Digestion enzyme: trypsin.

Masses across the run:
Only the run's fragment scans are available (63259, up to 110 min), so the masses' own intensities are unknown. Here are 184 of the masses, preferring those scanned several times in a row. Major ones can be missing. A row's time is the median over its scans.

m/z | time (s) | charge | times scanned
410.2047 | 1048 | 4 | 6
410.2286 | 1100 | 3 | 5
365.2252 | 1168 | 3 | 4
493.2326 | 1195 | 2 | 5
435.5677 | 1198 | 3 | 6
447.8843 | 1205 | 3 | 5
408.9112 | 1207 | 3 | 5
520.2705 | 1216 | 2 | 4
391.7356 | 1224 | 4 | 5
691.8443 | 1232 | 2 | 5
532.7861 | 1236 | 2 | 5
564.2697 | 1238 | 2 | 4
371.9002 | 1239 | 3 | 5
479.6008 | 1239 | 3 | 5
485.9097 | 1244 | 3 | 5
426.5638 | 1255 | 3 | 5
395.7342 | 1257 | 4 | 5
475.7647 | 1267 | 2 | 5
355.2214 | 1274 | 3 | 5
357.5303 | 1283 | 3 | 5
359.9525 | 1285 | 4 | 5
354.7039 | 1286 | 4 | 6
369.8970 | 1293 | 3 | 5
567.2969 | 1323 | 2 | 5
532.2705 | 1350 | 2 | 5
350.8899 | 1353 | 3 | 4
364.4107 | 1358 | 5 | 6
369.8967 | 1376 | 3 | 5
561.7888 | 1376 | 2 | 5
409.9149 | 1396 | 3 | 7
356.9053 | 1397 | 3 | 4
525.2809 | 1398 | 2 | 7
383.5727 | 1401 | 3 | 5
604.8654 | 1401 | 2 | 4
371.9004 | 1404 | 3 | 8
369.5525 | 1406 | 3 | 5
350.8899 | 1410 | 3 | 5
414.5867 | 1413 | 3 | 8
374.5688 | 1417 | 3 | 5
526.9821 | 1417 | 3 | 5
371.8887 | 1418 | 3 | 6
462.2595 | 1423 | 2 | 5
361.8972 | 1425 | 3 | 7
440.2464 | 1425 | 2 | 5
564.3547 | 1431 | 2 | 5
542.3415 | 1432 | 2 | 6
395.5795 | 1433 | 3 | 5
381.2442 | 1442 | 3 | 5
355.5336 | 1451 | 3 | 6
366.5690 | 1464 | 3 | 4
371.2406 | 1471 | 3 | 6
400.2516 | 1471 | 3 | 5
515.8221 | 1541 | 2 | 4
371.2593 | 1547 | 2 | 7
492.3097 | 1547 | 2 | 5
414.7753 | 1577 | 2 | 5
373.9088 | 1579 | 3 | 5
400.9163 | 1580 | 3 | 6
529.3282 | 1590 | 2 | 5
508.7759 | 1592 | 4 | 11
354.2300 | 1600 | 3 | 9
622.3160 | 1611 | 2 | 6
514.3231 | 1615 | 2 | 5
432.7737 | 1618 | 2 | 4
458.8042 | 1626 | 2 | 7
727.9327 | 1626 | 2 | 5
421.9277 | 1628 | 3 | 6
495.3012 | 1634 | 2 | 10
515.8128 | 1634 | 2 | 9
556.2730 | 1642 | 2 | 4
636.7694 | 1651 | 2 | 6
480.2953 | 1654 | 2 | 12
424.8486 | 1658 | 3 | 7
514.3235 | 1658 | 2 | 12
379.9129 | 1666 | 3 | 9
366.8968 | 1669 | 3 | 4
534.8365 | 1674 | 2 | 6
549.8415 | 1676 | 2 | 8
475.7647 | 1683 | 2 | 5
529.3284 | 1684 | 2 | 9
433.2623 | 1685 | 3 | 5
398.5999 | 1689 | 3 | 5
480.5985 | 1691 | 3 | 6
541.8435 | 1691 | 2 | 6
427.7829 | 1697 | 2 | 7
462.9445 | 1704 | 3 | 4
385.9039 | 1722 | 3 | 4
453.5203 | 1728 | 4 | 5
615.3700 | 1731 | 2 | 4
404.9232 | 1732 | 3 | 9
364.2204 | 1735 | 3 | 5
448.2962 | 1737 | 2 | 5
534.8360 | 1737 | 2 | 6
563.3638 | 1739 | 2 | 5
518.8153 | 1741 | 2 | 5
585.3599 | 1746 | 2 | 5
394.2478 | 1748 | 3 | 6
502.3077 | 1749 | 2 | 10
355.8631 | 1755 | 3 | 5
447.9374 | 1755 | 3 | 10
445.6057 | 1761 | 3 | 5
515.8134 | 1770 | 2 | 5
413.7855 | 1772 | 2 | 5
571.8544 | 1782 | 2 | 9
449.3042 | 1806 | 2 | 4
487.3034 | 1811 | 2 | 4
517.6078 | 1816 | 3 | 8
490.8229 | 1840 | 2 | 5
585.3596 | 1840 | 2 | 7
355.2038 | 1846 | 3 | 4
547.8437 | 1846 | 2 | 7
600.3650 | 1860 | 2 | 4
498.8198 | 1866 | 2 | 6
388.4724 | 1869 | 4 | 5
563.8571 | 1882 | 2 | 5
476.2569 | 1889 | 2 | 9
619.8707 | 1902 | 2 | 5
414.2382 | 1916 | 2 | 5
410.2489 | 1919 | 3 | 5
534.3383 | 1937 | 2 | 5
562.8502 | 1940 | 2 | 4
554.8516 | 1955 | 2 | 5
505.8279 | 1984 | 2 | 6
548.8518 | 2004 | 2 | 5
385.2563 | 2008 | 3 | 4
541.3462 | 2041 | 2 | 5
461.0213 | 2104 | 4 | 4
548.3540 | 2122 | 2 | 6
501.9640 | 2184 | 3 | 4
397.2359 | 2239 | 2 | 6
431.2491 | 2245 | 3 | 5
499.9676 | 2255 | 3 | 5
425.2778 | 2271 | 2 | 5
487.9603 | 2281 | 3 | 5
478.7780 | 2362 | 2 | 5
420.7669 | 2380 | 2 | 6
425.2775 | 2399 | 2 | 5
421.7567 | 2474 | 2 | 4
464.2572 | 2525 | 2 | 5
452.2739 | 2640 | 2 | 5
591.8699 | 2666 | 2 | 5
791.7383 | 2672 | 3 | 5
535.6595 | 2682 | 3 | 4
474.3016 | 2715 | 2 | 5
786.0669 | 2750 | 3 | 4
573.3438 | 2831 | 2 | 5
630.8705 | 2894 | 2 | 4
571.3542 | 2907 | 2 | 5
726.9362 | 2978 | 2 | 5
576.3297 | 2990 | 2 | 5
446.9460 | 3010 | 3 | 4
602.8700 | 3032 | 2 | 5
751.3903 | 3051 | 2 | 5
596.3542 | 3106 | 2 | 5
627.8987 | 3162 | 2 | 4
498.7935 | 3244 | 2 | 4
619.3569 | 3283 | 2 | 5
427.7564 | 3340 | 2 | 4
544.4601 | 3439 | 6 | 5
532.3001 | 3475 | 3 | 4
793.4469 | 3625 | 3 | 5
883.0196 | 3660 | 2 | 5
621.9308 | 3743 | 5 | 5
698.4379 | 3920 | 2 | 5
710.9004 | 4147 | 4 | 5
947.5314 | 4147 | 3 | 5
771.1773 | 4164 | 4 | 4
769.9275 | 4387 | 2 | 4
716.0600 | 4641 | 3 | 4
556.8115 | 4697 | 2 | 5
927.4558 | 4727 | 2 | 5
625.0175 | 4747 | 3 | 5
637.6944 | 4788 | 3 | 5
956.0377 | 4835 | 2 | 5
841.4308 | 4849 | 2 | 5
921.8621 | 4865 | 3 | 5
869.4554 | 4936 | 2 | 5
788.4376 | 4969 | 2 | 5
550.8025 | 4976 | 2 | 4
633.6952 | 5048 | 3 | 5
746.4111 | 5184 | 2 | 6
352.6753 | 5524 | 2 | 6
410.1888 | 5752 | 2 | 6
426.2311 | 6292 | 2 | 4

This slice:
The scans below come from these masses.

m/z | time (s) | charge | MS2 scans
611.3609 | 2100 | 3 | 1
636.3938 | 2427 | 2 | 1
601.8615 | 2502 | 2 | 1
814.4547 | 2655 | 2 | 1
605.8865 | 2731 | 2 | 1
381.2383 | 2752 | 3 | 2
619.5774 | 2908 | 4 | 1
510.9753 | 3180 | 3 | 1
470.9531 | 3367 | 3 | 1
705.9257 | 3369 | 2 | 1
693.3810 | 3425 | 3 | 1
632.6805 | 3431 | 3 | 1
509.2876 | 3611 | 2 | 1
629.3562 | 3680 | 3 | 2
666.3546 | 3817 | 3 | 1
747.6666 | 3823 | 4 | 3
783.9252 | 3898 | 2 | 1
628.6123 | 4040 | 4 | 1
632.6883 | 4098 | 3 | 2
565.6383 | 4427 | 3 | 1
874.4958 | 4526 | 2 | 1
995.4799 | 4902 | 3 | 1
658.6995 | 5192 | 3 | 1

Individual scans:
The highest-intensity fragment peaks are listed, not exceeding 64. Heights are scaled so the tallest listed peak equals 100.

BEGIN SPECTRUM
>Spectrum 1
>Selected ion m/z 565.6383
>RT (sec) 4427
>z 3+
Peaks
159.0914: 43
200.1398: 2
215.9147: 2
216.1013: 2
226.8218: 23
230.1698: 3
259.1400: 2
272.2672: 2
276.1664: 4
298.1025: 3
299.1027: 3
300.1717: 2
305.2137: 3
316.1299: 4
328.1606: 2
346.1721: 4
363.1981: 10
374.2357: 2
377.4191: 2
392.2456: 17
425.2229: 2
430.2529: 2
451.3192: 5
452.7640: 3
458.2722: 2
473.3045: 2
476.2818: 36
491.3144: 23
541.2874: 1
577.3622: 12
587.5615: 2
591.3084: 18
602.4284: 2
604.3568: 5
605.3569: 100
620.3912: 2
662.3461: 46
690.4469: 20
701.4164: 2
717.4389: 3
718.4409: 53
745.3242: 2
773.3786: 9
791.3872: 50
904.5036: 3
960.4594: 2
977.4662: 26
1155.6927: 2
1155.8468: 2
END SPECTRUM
Annotation: 276.1664 (y2 +TR), 363.1981 (y3 +S), 476.2818 (y4 +L), 591.3084 (y5 +D), 662.3461 (y6 +A), 791.3872 (y7 +E), 977.4662 (y8 +W), 392.2456 (b1 +[TMTpro]-S), 491.3144 (b2 +V), 605.3569 (b3 +N), 718.4409 (b4 +I), 259.1400 (y2-NH3), 346.1721 (y3-NH3), 458.2722 (y4-H2O), 773.3786 (y7-H2O), 473.3045 (b2-H2O), 701.4164 (b4-NH3), 577.3622 (a3), 690.4469 (a4), 300.1717 (internal IW), 316.1299 (internal WE), 159.0914 (immonium W), 305.2137 (tag ion)
Peptide candidates:
1. [TMTpro]-SVNIWEADLSTR [0.99]

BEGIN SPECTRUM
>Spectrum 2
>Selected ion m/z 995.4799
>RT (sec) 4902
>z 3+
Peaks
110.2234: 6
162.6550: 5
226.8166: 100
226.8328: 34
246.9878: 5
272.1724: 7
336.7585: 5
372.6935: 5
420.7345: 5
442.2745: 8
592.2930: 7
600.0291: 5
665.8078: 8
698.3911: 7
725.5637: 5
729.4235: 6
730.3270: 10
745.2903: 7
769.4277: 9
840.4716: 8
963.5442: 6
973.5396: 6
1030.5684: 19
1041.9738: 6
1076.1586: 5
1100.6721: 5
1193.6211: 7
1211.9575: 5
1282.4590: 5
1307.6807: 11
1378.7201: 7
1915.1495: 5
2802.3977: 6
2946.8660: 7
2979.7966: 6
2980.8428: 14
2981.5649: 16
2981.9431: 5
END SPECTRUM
Annotation: 729.4235 (y6), 973.5396 (y8 +PF), 1030.5684 (y9 +G), 1193.6211 (y10 +Y), 1307.6807 (y11 +N), 1378.7201 (y12 +A), 442.2745 (b1 +[TMTpro]-H), 698.3911 (b3 +QQ), 769.4277 (b4 +A), 840.4716 (b5 +A), 420.7345 (b5++), 592.2930 (b8++ +DNN), 665.8078 (b9++ +M[Oxidation]), 730.3270 (b10++ +E)
Peptide candidates:
1. [TMTpro]-HQQAADNNM[Oxidation]EFANYGPFELLQAR [0.99]

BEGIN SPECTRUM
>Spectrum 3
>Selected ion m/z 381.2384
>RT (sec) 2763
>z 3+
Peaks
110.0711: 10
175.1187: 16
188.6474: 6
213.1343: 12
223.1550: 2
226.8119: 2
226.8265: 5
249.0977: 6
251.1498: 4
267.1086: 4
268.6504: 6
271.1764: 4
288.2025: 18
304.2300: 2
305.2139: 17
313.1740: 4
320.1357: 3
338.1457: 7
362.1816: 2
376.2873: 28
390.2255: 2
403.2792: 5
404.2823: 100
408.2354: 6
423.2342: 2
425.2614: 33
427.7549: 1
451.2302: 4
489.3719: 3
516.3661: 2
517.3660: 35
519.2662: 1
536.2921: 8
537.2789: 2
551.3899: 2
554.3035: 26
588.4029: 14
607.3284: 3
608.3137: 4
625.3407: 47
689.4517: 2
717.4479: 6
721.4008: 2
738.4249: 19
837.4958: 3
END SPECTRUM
Annotation: 175.1187 (y1 +R), 288.2025 (y2 +L), 425.2614 (y3 +H), 213.1343 (y3++), 554.3035 (y4 +E), 625.3407 (y5 +A), 313.1740 (y5++), 738.4249 (y6 +I), 404.2823 (b1 +[TMTpro]-V), 517.3660 (b2 +I), 588.4029 (b3 +A), 717.4479 (b4 +E), 427.7549 (b5++ +H), 271.1764 (y2-NH3), 408.2354 (y3-NH3), 536.2921 (y4-H2O), 537.2789 (y4-NH3), 268.6504 (y4-H2O++), 607.3284 (y5-H2O), 608.3137 (y5-NH3), 721.4008 (y6-NH3), 376.2873 (a1), 489.3719 (a2), 689.4517 (a4), 223.1550 (internal HL-CO), 249.0977 (internal EH-H2O), 251.1498 (internal HL), 267.1086 (internal EH), 320.1357 (internal AEH-H2O), 338.1457 (internal AEH), 451.2302 (internal IAEH), 110.0711 (immonium H), 305.2139 (tag ion)
Peptide candidates:
1. [TMTpro]-VIAEHLR [0.99]

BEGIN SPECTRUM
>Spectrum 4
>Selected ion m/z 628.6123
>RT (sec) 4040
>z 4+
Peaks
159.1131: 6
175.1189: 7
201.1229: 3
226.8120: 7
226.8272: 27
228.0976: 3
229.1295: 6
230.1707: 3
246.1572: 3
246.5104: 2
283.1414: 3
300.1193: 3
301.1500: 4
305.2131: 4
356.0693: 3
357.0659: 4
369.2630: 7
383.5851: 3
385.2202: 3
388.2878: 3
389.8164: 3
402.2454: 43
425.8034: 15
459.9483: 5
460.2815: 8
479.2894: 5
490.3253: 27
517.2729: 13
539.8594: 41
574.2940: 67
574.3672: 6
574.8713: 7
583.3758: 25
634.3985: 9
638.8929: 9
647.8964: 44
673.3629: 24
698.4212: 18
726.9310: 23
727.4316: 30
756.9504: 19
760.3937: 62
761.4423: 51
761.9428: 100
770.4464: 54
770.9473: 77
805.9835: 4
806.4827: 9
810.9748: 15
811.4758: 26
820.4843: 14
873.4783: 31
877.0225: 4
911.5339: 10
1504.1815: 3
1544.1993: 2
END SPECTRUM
Annotation: 175.1189 (y1 +R), 246.1572 (y2 +A), 402.2454 (y4 +GV), 517.2729 (y5 +D), 574.2940 (y6 +G), 673.3629 (y7 +V), 760.3937 (y8 +S), 873.4783 (y9 +L), 369.2630 (b1++ +[TMTpro]-K[TMTpro]), 425.8034 (b2++ +I), 490.3253 (b3++ +E), 539.8594 (b4++ +V), 583.3758 (b5++ +S), 647.8964 (b6++ +E), 698.4212 (b7++ +T), 726.9310 (b8++ +G), 770.4464 (b9++ +S), 229.1295 (y2-NH3), 385.2202 (y4-NH3), 574.3672 (b5-H2O++), 638.8929 (b6-H2O++), 761.4423 (b9-H2O++), 810.9748 (b10-H2O++), 811.4758 (b10-NH3++), 911.5339 (b12-NH3++), 201.1229 (internal LS), 305.2131 (tag ion), 574.8713 (b5-H2O++ isotope), 727.4316 (b8++ isotope), 770.9473 (b9++ isotope)
Peptide candidates:
1. [TMTpro]-K[TMTpro]IEVSETGSVLSVGDGVAR [0.99]

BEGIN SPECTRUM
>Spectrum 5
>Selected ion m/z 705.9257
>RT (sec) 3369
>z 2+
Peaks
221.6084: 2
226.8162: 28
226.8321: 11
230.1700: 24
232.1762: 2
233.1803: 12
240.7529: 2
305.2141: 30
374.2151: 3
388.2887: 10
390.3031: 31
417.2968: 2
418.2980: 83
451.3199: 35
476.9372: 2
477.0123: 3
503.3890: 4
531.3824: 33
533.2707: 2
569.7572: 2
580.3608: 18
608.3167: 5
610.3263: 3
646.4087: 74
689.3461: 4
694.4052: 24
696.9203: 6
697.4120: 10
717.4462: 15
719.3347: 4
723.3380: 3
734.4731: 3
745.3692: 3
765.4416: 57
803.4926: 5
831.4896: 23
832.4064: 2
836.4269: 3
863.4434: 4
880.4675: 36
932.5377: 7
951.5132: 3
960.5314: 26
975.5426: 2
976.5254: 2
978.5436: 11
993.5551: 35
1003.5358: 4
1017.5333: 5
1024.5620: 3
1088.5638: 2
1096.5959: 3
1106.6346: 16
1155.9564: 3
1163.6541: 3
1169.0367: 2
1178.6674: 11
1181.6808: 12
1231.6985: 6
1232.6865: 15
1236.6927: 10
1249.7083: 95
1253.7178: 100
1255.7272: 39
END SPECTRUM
Annotation: 451.3199 (y1 +K[TMTpro]), 580.3608 (y2 +E), 694.4052 (y3 +N), 765.4416 (y4 +A), 880.4675 (y5 +D), 993.5551 (y6 +I), 418.2980 (b1 +[TMTpro]-L), 531.3824 (b2 +I), 646.4087 (b3 +D), 717.4462 (b4 +A), 831.4896 (b5 +N), 960.5314 (b6 +E), 374.2151 (y4-H2O++), 863.4434 (y5-NH3), 975.5426 (y6-H2O), 976.5254 (y6-NH3), 390.3031 (a1), 503.3890 (a2), 803.4926 (a5), 932.5377 (a6), 696.9203 (precursor-H2O++), 697.4120 (precursor-NH3++), 305.2141 (tag ion)
Peptide candidates:
1. [TMTpro]-LIDANEK[TMTpro] [0.99]

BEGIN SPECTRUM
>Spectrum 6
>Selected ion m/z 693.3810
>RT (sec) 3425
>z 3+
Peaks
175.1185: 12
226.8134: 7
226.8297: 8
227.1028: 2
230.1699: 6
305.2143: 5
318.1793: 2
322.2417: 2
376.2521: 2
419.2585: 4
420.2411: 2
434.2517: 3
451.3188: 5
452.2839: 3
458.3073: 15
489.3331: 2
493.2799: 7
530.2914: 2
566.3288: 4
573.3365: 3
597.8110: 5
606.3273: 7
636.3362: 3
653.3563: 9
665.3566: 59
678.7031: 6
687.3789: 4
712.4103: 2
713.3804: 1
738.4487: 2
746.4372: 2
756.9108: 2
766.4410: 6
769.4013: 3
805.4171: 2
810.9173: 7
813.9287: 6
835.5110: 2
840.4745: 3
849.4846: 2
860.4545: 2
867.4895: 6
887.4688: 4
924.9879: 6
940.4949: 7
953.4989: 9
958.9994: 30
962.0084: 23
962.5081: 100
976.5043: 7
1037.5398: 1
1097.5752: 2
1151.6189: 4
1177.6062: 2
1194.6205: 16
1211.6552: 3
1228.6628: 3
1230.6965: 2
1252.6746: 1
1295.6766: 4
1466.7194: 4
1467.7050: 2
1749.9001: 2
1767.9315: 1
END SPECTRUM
Annotation: 175.1185 (y1 +R), 458.3073 (y4 +VIA), 573.3365 (y5 +D), 493.2799 (y8++ +QQR), 1211.6552 (y10 +PE), 606.3273 (y10++), 756.9108 (y13++ +SLT), 813.9287 (y14++ +N), 452.2839 (b1 +[TMTpro]-F), 566.3288 (b2 +N), 653.3563 (b3 +S), 766.4410 (b4 +L), 867.4895 (b5 +T), 810.9173 (b11++), 860.4545 (b12++ +V), 712.4103 (y6-NH3), 840.4745 (y7-NH3), 420.2411 (y7-H2O++), 1097.5752 (y9-NH3), 1194.6205 (y10-NH3), 597.8110 (y10-NH3++), 1295.6766 (y11-NH3), 805.4171 (y14-NH3++), 636.3362 (b3-NH3), 849.4846 (b5-H2O), 738.4487 (a4), 687.3789 (precursor-H2O+++), 305.2143 (tag ion)
Peptide candidates:
1. [TMTpro]-FNSLTPEQQRDVIAR [0.99]

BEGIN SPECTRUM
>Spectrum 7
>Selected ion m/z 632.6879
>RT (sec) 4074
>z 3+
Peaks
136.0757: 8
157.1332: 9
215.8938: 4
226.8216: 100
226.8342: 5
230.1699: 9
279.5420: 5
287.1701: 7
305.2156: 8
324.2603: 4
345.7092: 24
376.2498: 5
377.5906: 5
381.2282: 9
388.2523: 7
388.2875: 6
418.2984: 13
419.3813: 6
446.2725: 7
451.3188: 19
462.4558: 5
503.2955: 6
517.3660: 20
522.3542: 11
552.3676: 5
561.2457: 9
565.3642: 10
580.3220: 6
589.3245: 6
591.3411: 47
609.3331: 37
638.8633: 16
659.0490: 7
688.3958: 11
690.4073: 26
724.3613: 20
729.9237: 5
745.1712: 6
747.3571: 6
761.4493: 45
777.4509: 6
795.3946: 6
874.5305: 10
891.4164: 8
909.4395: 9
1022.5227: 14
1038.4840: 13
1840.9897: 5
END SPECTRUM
Annotation: 446.2725 (y4), 609.3331 (y5 +Y), 724.3613 (y6 +N[Deamidated]), 795.3946 (y7 +A), 909.4395 (y8 +N), 1022.5227 (y9 +L), 376.2498 (b1 +[TMTpro]-A), 591.3411 (b3 +SQ), 690.4073 (b4 +V), 761.4493 (b5 +A), 874.5305 (b6 +I), 136.0757 (immonium Y), 305.2156 (tag ion)
Peptide candidates:
1. [TMTpro]-ASQVAILNAN[Deamidated]YIASR [0.99]

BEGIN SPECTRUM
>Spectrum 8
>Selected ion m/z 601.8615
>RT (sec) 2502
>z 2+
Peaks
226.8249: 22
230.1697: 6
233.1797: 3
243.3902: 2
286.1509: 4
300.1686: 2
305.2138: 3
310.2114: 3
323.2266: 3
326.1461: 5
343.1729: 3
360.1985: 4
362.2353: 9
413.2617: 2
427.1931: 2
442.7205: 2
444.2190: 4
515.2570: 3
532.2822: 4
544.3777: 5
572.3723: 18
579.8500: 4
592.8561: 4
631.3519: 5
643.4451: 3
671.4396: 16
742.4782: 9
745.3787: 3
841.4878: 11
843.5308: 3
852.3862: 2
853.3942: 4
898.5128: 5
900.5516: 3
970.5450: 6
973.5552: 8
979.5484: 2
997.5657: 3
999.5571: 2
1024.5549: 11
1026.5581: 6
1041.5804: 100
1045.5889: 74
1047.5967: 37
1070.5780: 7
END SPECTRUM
Annotation: 360.1985 (y3 +GQR), 532.2822 (y5 +AT), 631.3519 (y6 +V), 841.4878 (y8 +PI), 362.2353 (b1 +[TMTpro]-G), 572.3723 (b3 +PI), 671.4396 (b4 +V), 742.4782 (b5 +A), 843.5308 (b6 +T), 900.5516 (b7 +G), 286.1509 (y2-NH3), 343.1729 (y3-NH3), 444.2190 (y4-NH3), 515.2570 (y5-NH3), 544.3777 (a3), 643.4451 (a4), 592.8561 (precursor-H2O++), 310.2114 (internal PIV), 305.2138 (tag ion)
Peptide candidates:
1. [TMTpro]-GPIVATGQR [0.99]

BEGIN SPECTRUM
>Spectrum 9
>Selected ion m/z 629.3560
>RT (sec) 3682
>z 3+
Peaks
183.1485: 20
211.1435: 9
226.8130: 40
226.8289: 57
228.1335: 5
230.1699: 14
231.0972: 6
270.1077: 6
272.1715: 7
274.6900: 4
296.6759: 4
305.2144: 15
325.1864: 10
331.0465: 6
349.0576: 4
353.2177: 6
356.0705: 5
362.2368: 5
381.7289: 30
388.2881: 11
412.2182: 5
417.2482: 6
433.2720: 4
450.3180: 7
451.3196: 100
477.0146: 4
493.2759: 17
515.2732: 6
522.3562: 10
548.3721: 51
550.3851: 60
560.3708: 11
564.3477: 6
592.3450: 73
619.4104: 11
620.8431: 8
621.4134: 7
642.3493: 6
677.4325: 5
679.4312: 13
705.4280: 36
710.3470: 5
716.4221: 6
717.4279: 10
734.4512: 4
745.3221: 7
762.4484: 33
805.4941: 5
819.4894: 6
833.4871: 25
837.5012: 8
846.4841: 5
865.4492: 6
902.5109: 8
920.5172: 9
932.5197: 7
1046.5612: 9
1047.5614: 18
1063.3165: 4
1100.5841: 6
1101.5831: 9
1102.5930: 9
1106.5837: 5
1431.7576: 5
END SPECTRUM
Annotation: 451.3196 (y1 +K[TMTpro]), 550.3851 (y2 +V), 679.4312 (y3 +E), 837.5012 (y5 +GT), 362.2368 (b1 +[TMTpro]-G), 493.2759 (b2 +M), 592.3450 (b3 +V), 705.4280 (b4 +I), 762.4484 (b5 +G), 833.4871 (b6 +A), 920.5172 (b7 +S), 1106.5837 (b9 +EG), 819.4894 (y5-H2O), 902.5109 (b7-H2O), 564.3477 (a3), 677.4325 (a4), 734.4512 (a5), 805.4941 (a6), 231.0972 (internal TE), 305.2144 (tag ion)
Peptide candidates:
1. [TMTpro]-GMVIGASEGTEVK[TMTpro] [0.99]

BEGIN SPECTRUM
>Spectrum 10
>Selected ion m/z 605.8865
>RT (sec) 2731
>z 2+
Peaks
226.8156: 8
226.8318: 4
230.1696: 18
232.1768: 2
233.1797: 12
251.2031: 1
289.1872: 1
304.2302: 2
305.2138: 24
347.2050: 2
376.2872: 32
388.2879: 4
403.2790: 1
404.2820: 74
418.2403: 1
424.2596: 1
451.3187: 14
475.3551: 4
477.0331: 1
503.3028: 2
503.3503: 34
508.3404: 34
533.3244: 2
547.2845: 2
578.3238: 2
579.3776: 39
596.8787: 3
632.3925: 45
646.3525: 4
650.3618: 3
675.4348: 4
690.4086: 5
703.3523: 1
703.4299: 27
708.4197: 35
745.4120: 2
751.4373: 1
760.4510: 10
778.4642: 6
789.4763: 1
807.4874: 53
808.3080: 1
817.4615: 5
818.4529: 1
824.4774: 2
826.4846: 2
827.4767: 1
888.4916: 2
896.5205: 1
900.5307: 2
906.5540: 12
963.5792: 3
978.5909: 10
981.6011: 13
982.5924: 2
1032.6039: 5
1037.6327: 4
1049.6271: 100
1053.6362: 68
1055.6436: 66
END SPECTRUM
Annotation: no assignments
Peptide candidates: unidentified

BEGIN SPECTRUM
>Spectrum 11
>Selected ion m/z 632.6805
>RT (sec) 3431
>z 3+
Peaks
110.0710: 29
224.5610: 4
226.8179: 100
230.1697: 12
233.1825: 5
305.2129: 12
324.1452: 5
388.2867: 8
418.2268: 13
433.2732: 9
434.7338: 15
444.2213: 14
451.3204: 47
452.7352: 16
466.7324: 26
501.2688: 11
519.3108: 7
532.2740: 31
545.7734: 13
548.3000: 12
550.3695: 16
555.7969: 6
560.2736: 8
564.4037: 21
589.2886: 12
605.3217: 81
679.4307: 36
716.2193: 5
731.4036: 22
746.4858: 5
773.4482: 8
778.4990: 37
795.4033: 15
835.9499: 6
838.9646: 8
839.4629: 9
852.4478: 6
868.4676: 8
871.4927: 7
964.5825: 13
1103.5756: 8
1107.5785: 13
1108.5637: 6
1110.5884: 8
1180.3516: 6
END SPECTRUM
Annotation: 451.3204 (y1 +K[TMTpro]), 564.4037 (y2 +I), 679.4307 (y3 +D), 778.4990 (y4 +V), 964.5825 (y5 +W), 433.2732 (b2 +[TMTpro]-GA), 795.4033 (b5 +M[Oxidation]TN), 466.7324 (b6++ +H), 731.4036 (b5-CH4SO), 110.0710 (immonium H), 305.2129 (tag ion)
Peptide candidates:
1. [TMTpro]-GAM[Oxidation]TNHWVDIK[TMTpro] [0.99]

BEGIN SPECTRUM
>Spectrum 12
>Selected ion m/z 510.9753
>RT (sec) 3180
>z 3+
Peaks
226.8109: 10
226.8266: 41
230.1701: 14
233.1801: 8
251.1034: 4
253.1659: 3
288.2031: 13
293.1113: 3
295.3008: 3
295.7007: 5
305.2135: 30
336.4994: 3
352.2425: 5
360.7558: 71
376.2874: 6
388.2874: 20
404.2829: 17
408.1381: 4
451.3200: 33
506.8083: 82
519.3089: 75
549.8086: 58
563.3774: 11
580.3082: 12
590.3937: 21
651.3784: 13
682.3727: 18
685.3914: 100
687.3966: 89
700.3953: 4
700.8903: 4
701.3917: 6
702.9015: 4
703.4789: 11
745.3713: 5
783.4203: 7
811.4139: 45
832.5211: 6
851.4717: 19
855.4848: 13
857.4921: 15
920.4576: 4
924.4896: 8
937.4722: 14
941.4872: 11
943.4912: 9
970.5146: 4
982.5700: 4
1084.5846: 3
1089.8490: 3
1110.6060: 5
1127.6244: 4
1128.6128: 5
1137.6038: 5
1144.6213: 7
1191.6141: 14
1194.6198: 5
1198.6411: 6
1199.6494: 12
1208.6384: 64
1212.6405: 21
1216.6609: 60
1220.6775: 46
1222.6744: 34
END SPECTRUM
Annotation: 451.3200 (y1 +K[TMTpro]), 360.7558 (y3++ +LR), 506.8083 (y5++ +YE), 404.2829 (b1 +[TMTpro]-V), 519.3089 (b2 +D), 682.3727 (b3 +Y), 811.4139 (b4 +E), 924.4896 (b5 +L), 590.3937 (y2-NH3), 295.7007 (y2-NH3++), 703.4789 (y3-NH3), 352.2425 (y3-NH3++), 832.5211 (y4-NH3), 1110.6060 (y6-NH3), 376.2874 (a1), 783.4203 (a4), 408.1381 (internal DYE), 305.2135 (tag ion)
Peptide candidates:
1. [TMTpro]-VDYELRK[TMTpro] [0.98]

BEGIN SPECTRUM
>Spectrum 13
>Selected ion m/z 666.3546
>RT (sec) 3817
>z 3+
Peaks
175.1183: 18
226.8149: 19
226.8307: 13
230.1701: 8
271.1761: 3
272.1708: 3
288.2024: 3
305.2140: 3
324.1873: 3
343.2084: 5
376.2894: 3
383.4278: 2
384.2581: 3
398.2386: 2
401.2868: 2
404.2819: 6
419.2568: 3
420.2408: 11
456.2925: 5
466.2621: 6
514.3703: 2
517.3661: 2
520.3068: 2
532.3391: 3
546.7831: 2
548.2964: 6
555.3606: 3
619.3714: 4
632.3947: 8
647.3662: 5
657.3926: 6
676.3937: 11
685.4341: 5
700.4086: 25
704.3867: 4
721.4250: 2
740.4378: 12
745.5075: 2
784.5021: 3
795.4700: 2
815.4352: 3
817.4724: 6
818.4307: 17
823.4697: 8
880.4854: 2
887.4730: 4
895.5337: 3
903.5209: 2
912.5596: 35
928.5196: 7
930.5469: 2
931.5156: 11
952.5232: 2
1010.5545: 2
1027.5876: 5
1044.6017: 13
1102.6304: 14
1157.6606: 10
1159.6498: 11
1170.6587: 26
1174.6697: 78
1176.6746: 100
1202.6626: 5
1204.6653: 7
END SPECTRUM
Annotation: 175.1183 (y1 +R), 272.1708 (y2 +P), 343.2084 (y3 +A), 456.2925 (y4 +I), 555.3606 (y5 +V), 740.4378 (y8 +GGA), 887.4730 (y9 +M[Oxidation]), 419.2568 (b1 +[TMTpro]-N), 532.3391 (b2 +I), 619.3714 (b3 +S), 676.3937 (b4 +G), 823.4697 (b5 +F), 880.4854 (b6 +G), 952.5232 (y10-CH4SO), 795.4700 (a5), 305.2140 (tag ion)
Peptide candidates:
1. [TMTpro]-NISGFGTEM[Oxidation]GGAVIAPR [0.90]
Another precursor seems to contribute: [TMTpro]-DQVGNILIR [z=2] - 288.2024 (y2), 401.2868 (y3), 514.3703 (y4), 548.2964 (b2), 647.3662 (b3), 685.4341 (y6), 704.3867 (b4), 784.5021 (y7), 818.4307 (b5), 912.5596 (y8), 931.5156 (b6), 1044.6017 (b7)

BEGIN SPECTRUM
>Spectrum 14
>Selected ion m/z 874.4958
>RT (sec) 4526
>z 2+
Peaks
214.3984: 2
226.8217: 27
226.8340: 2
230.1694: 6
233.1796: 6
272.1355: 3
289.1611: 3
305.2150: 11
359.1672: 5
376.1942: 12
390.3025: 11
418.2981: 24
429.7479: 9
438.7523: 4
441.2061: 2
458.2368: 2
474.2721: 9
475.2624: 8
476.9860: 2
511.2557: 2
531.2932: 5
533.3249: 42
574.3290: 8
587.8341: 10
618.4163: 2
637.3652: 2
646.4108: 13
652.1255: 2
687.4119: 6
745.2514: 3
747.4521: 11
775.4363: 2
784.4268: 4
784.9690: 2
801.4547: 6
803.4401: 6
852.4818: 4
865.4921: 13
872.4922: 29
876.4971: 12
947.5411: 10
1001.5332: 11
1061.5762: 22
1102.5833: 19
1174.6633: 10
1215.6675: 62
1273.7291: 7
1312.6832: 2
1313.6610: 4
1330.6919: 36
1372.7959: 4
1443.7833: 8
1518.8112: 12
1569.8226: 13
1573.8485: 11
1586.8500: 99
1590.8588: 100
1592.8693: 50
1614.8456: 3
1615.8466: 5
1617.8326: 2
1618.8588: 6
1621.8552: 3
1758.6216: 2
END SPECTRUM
Annotation: 289.1611 (y3 +GGR), 376.1942 (y4 +S), 475.2624 (y5 +V), 574.3290 (y6 +V), 687.4119 (y7 +I), 801.4547 (y8 +N), 872.4922 (y9 +A), 1001.5332 (y10 +E), 1102.5833 (y11 +T), 1215.6675 (y12 +L), 1330.6919 (y13 +D), 418.2981 (b1 +[TMTpro]-L), 533.3249 (b2 +D), 646.4108 (b3 +L), 747.4521 (b4 +T), 876.4971 (b5 +E), 947.5411 (b6 +A), 1061.5762 (b7 +N), 1174.6633 (b8 +I), 1273.7291 (b9 +V), 1372.7959 (b10 +V), 272.1355 (y3-NH3), 359.1672 (y4-NH3), 458.2368 (y5-NH3), 784.4268 (y8-NH3), 1312.6832 (y13-H2O), 1313.6610 (y13-NH3), 390.3025 (a1), 618.4163 (a3), 865.4921 (precursor-H2O++), 305.2150 (tag ion)
Peptide candidates:
1. [TMTpro]-LDLTEANIVVSGGR [0.99]

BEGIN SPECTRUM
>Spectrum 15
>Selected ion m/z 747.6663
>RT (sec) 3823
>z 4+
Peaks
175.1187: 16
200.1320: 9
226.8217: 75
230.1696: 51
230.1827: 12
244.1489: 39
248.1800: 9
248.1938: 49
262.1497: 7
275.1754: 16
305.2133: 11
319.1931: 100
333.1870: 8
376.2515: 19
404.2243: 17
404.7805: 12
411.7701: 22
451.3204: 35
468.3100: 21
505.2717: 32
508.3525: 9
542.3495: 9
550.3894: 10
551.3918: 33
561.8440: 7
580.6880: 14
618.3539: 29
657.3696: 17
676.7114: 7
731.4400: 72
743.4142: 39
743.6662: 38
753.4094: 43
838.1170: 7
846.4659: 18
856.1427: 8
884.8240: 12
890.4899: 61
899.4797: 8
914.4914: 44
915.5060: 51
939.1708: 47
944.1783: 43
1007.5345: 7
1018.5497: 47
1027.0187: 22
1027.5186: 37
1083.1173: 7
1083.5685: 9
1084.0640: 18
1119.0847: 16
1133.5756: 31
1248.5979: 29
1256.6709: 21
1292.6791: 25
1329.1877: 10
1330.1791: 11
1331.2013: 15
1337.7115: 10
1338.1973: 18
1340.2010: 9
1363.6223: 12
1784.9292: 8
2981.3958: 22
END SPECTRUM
Annotation: no assignments
Peptide candidates: unidentified

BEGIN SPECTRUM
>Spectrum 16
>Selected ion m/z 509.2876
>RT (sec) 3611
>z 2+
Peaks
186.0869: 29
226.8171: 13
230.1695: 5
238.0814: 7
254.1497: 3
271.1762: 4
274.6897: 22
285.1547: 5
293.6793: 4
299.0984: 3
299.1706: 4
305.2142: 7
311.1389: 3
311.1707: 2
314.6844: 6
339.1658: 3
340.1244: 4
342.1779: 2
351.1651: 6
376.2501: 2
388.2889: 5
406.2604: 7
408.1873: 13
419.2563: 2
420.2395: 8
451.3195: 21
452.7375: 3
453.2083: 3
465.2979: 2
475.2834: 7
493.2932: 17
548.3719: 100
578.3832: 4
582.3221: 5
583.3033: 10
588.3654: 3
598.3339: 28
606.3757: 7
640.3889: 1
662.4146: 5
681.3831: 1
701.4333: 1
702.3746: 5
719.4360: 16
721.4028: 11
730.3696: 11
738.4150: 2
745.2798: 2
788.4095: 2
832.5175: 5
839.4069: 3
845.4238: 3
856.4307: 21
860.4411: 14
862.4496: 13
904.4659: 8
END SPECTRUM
Annotation: no assignments
Peptide candidates: no peptide assigned

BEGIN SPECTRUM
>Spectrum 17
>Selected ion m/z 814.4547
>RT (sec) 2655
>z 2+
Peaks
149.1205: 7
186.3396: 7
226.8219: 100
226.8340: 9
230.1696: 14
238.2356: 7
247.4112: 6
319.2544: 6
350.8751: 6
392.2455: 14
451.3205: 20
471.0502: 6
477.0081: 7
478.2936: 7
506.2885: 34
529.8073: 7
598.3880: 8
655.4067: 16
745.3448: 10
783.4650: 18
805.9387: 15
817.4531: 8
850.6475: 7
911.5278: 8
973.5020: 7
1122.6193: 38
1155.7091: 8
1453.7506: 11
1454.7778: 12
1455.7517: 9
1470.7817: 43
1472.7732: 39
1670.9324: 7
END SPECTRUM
Annotation: 451.3205 (y1 +K[TMTpro]), 598.3880 (y2 +F), 655.4067 (y3 +G), 783.4650 (y5 +GA), 911.5278 (y6 +Q), 1122.6193 (y8 +PN), 392.2455 (b1 +[TMTpro]-S), 506.2885 (b2 +N), 973.5020 (b7), 478.2936 (a2), 805.9387 (precursor-NH3++)
Peptide candidates:
1. [TMTpro]-SNPNQGAGFK[TMTpro] [0.99]

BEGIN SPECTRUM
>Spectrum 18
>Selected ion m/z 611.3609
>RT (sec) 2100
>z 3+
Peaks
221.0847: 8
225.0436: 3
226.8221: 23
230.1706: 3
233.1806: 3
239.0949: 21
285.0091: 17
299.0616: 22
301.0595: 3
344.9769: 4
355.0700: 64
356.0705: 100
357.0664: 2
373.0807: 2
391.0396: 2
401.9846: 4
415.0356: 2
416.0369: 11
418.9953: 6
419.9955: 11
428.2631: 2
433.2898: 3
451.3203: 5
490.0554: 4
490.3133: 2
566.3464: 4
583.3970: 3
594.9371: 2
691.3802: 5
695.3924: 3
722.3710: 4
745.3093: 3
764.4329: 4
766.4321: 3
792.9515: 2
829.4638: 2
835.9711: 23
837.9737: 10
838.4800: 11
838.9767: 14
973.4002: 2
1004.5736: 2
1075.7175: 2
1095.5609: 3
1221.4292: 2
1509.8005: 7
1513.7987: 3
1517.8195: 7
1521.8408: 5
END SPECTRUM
Annotation: 451.3203 (y1 +K[TMTpro]), 566.3464 (y2 +D), 695.3924 (y3 +E), 766.4321 (y4 +A), 1095.5609 (y8), 433.2898 (b3++ +[TMTpro]-K[TMTpro]GA), 490.3133 (b4++ +N), 691.3802 (b8++)
Peptide candidates:
1. [TMTpro]-K[TMTpro]GANSAEDK[TMTpro] [0.90]

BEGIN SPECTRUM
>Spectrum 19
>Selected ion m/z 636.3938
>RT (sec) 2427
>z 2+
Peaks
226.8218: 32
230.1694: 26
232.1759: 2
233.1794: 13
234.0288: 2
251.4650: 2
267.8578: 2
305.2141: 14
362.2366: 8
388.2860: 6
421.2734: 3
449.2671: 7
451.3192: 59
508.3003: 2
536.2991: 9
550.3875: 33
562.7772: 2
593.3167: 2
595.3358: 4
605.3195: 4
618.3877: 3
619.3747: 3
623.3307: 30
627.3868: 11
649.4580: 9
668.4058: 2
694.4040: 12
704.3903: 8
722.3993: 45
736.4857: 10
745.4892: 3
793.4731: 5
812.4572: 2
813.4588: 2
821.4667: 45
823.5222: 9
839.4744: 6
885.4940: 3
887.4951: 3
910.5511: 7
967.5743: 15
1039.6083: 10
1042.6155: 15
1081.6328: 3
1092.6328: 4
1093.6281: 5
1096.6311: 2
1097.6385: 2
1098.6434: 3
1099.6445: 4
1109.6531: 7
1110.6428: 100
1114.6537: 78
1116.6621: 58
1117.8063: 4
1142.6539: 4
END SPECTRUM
Annotation: 451.3192 (y1 +K[TMTpro]), 550.3875 (y2 +V), 649.4580 (y3 +V), 736.4857 (y4 +S), 823.5222 (y5 +S), 910.5511 (y6 +S), 362.2366 (b1 +[TMTpro]-G), 449.2671 (b2 +S), 536.2991 (b3 +S), 623.3307 (b4 +S), 722.3993 (b5 +V), 821.4667 (b6 +V), 605.3195 (b4-H2O), 704.3903 (b5-H2O), 421.2734 (a2), 508.3003 (a3), 595.3358 (a4), 694.4040 (a5), 793.4731 (a6), 627.3868 (precursor-H2O++), 305.2141 (tag ion)
Peptide candidates:
1. [TMTpro]-GSSSVVK[TMTpro] [0.99]

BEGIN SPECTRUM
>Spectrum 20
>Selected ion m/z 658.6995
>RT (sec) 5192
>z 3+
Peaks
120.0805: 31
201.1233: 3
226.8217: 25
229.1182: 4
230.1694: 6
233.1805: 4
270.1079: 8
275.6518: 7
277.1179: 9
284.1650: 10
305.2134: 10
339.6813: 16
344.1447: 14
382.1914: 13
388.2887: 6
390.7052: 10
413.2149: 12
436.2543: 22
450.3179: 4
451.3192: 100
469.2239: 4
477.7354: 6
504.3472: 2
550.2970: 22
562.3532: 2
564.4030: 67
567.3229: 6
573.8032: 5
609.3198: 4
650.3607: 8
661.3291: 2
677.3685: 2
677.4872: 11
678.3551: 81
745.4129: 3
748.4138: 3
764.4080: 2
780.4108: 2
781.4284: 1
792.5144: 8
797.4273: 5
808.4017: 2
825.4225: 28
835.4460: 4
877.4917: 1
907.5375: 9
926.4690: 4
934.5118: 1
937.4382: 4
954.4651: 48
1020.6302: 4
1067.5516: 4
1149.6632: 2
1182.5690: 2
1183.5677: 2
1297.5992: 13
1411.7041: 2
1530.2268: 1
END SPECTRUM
Annotation: 451.3192 (y1 +K[TMTpro]), 564.4030 (y2 +L), 677.4872 (y3 +L), 792.5144 (y4 +D), 907.5375 (y5 +D), 1020.6302 (y6 +I), 1149.6632 (y7 +E), 436.2543 (b1 +[TMTpro]-M), 550.2970 (b2 +N), 678.3551 (b3 +Q), 825.4225 (b4 +F), 954.4651 (b5 +E), 1067.5516 (b6 +I), 1182.5690 (b7 +D), 1297.5992 (b8 +D), 661.3291 (b3-NH3), 808.4017 (b4-NH3), 937.4382 (b5-NH3), 650.3607 (a3), 797.4273 (a4), 926.4690 (a5), 201.1233 (internal ID-CO), 229.1182 (internal ID), 277.1179 (internal FE), 344.1447 (internal IDD), 120.0805 (immonium F), 305.2134 (tag ion), 1183.5677 (b7 isotope)
Peptide candidates:
1. [TMTpro]-MNQFEIDDLLK[TMTpro] [0.99]

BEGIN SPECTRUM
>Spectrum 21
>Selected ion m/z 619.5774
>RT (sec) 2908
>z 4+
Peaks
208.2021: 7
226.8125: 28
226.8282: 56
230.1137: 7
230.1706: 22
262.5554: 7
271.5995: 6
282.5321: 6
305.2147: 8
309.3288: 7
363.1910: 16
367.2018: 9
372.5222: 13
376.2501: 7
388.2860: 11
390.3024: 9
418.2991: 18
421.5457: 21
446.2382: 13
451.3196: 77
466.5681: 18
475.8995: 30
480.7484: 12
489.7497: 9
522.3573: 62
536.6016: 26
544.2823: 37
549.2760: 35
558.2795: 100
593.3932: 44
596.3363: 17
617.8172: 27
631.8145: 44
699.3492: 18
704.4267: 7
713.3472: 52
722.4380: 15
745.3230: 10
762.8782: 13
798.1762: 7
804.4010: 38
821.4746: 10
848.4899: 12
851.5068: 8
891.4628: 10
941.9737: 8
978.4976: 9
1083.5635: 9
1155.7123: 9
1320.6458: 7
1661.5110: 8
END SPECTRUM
Annotation: 451.3196 (y1 +K[TMTpro]), 522.3573 (y2 +A), 593.3932 (y3 +A), 722.4380 (y4 +E), 596.3363 (b3 +[TMTpro]-YGA), 367.2018 (b4++ +H), 891.4628 (b6 +GT), 446.2382 (b6++), 978.4976 (b7 +S), 489.7497 (b7++), 558.2795 (b8++ +H), 372.5222 (b8+++), 631.8145 (b9++ +F), 421.5457 (b9+++), 713.3472 (b10++ +Y), 475.8995 (b10+++), 762.8782 (b11++ +V), 704.4267 (y4-H2O), 480.7484 (b7-H2O++), 549.2760 (b8-H2O++), 804.4010 (b12-H2O++), 230.1137 (internal TQ), 305.2147 (tag ion)
Peptide candidates:
1. [TMTpro]-YGAHGTSHFYVTQEAAK[TMTpro] [0.99]

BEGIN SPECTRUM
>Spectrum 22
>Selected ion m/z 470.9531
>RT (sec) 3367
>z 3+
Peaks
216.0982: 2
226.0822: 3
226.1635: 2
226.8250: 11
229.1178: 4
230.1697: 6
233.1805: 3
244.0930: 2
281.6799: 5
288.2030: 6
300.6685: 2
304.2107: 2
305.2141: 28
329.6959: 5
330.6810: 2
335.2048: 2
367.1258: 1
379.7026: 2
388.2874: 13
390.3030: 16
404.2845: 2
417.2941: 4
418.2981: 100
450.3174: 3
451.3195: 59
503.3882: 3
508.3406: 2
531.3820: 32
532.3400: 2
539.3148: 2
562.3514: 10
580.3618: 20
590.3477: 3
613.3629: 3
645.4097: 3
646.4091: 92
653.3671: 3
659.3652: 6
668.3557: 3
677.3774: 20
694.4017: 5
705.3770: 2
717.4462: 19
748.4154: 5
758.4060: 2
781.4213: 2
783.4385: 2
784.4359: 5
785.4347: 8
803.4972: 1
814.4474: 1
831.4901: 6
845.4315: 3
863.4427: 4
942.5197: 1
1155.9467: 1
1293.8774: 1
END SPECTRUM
The same neutral mass as scan 5, at another charge and at about the same time. The peaks in common include that scan's b1, b2, b3, b4, b5, y1, y2 and y3.
Annotation: 451.3195 (y1 +K[TMTpro]), 226.1635 (y1++), 580.3618 (y2 +E), 694.4017 (y3 +N), 418.2981 (b1 +[TMTpro]-L), 531.3820 (b2 +I), 646.4091 (b3 +D), 717.4462 (b4 +A), 831.4901 (b5 +N), 562.3514 (y2-H2O), 281.6799 (y2-H2O++), 677.3774 (y3-NH3), 748.4154 (y4-NH3), 863.4427 (y5-NH3), 942.5197 (b6-H2O), 390.3030 (a1), 503.3882 (a2), 803.4972 (a5), 216.0982 (internal NE-CO), 226.0822 (internal NE-H2O), 229.1178 (internal ID), 244.0930 (internal NE), 305.2141 (tag ion)
Peptide candidates:
1. [TMTpro]-LIDANEK[TMTpro] [0.98]

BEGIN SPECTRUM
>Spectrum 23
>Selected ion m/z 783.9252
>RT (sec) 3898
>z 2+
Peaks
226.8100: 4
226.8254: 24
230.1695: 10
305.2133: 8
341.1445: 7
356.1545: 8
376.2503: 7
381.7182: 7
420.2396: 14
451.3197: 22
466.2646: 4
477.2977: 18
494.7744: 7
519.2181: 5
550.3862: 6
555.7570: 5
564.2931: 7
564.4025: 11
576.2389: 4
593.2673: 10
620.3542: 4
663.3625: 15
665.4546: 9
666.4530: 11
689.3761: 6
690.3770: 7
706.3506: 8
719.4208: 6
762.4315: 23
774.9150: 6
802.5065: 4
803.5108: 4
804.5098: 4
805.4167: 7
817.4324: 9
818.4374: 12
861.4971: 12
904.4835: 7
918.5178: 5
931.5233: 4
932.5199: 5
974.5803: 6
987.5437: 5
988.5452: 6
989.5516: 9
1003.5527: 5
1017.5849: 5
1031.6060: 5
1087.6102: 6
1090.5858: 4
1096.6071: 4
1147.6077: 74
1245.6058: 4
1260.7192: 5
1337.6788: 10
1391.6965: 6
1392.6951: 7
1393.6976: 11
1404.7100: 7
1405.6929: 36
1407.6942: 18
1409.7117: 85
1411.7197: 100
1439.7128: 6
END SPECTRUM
Annotation: 593.2673 (y5), 706.3506 (y6 +L), 805.4167 (y7 +V), 904.4835 (y8 +V), 1003.5527 (y9 +V), 1090.5858 (y10 +S), 1147.6077 (y11 +G), 420.2396 (b1 +[TMTpro]-D), 564.2931 (b3 +GS), 663.3625 (b4 +V), 762.4315 (b5 +V), 861.4971 (b6 +V), 974.5803 (b7 +L), 1031.6060 (b8 +G), 356.1545 (y3-NH3), 519.2181 (y4-NH3), 576.2389 (y5-NH3), 774.9150 (precursor-H2O++), 305.2133 (tag ion)
Peptide candidates:
1. [TMTpro]-DGSVVVLGYTD[Dehydrated]R [0.50]
2. [TMTpro]-DGSVVVLGYT[Dehydrated]DR [0.35]

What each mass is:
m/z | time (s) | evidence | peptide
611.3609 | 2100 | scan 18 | [TMTpro]-K[TMTpro]GANSAEDK[TMTpro]
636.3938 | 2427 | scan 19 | [TMTpro]-GSSSVVK[TMTpro]
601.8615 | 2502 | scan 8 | [TMTpro]-GPIVATGQR
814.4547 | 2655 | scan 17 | [TMTpro]-SNPNQGAGFK[TMTpro]
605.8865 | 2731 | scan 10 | unknown
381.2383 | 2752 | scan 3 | [TMTpro]-VIAEHLR
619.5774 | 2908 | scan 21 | [TMTpro]-YGAHGTSHFYVTQEAAK[TMTpro]
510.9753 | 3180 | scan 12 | [TMTpro]-VDYELRK[TMTpro]
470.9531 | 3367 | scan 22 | [TMTpro]-LIDANEK[TMTpro]
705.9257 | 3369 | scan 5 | [TMTpro]-LIDANEK[TMTpro]
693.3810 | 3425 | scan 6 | [TMTpro]-FNSLTPEQQRDVIAR
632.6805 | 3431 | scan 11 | [TMTpro]-GAM[Oxidation]TNHWVDIK[TMTpro]
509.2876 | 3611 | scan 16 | unknown
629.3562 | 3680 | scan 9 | [TMTpro]-GMVIGASEGTEVK[TMTpro]
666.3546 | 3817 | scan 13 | [TMTpro]-NISGFGTEM[Oxidation]GGAVIAPR
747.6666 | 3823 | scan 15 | unknown
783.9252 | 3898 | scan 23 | [TMTpro]-DGSVVVLGYTD[Dehydrated]R (site uncertain)
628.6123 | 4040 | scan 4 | [TMTpro]-K[TMTpro]IEVSETGSVLSVGDGVAR
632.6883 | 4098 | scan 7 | [TMTpro]-ASQVAILNAN[Deamidated]YIASR
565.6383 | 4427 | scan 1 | [TMTpro]-SVNIWEADLSTR
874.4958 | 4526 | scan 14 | [TMTpro]-LDLTEANIVVSGGR
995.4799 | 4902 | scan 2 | [TMTpro]-HQQAADNNM[Oxidation]EFANYGPFELLQAR
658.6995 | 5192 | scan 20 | [TMTpro]-MNQFEIDDLLK[TMTpro]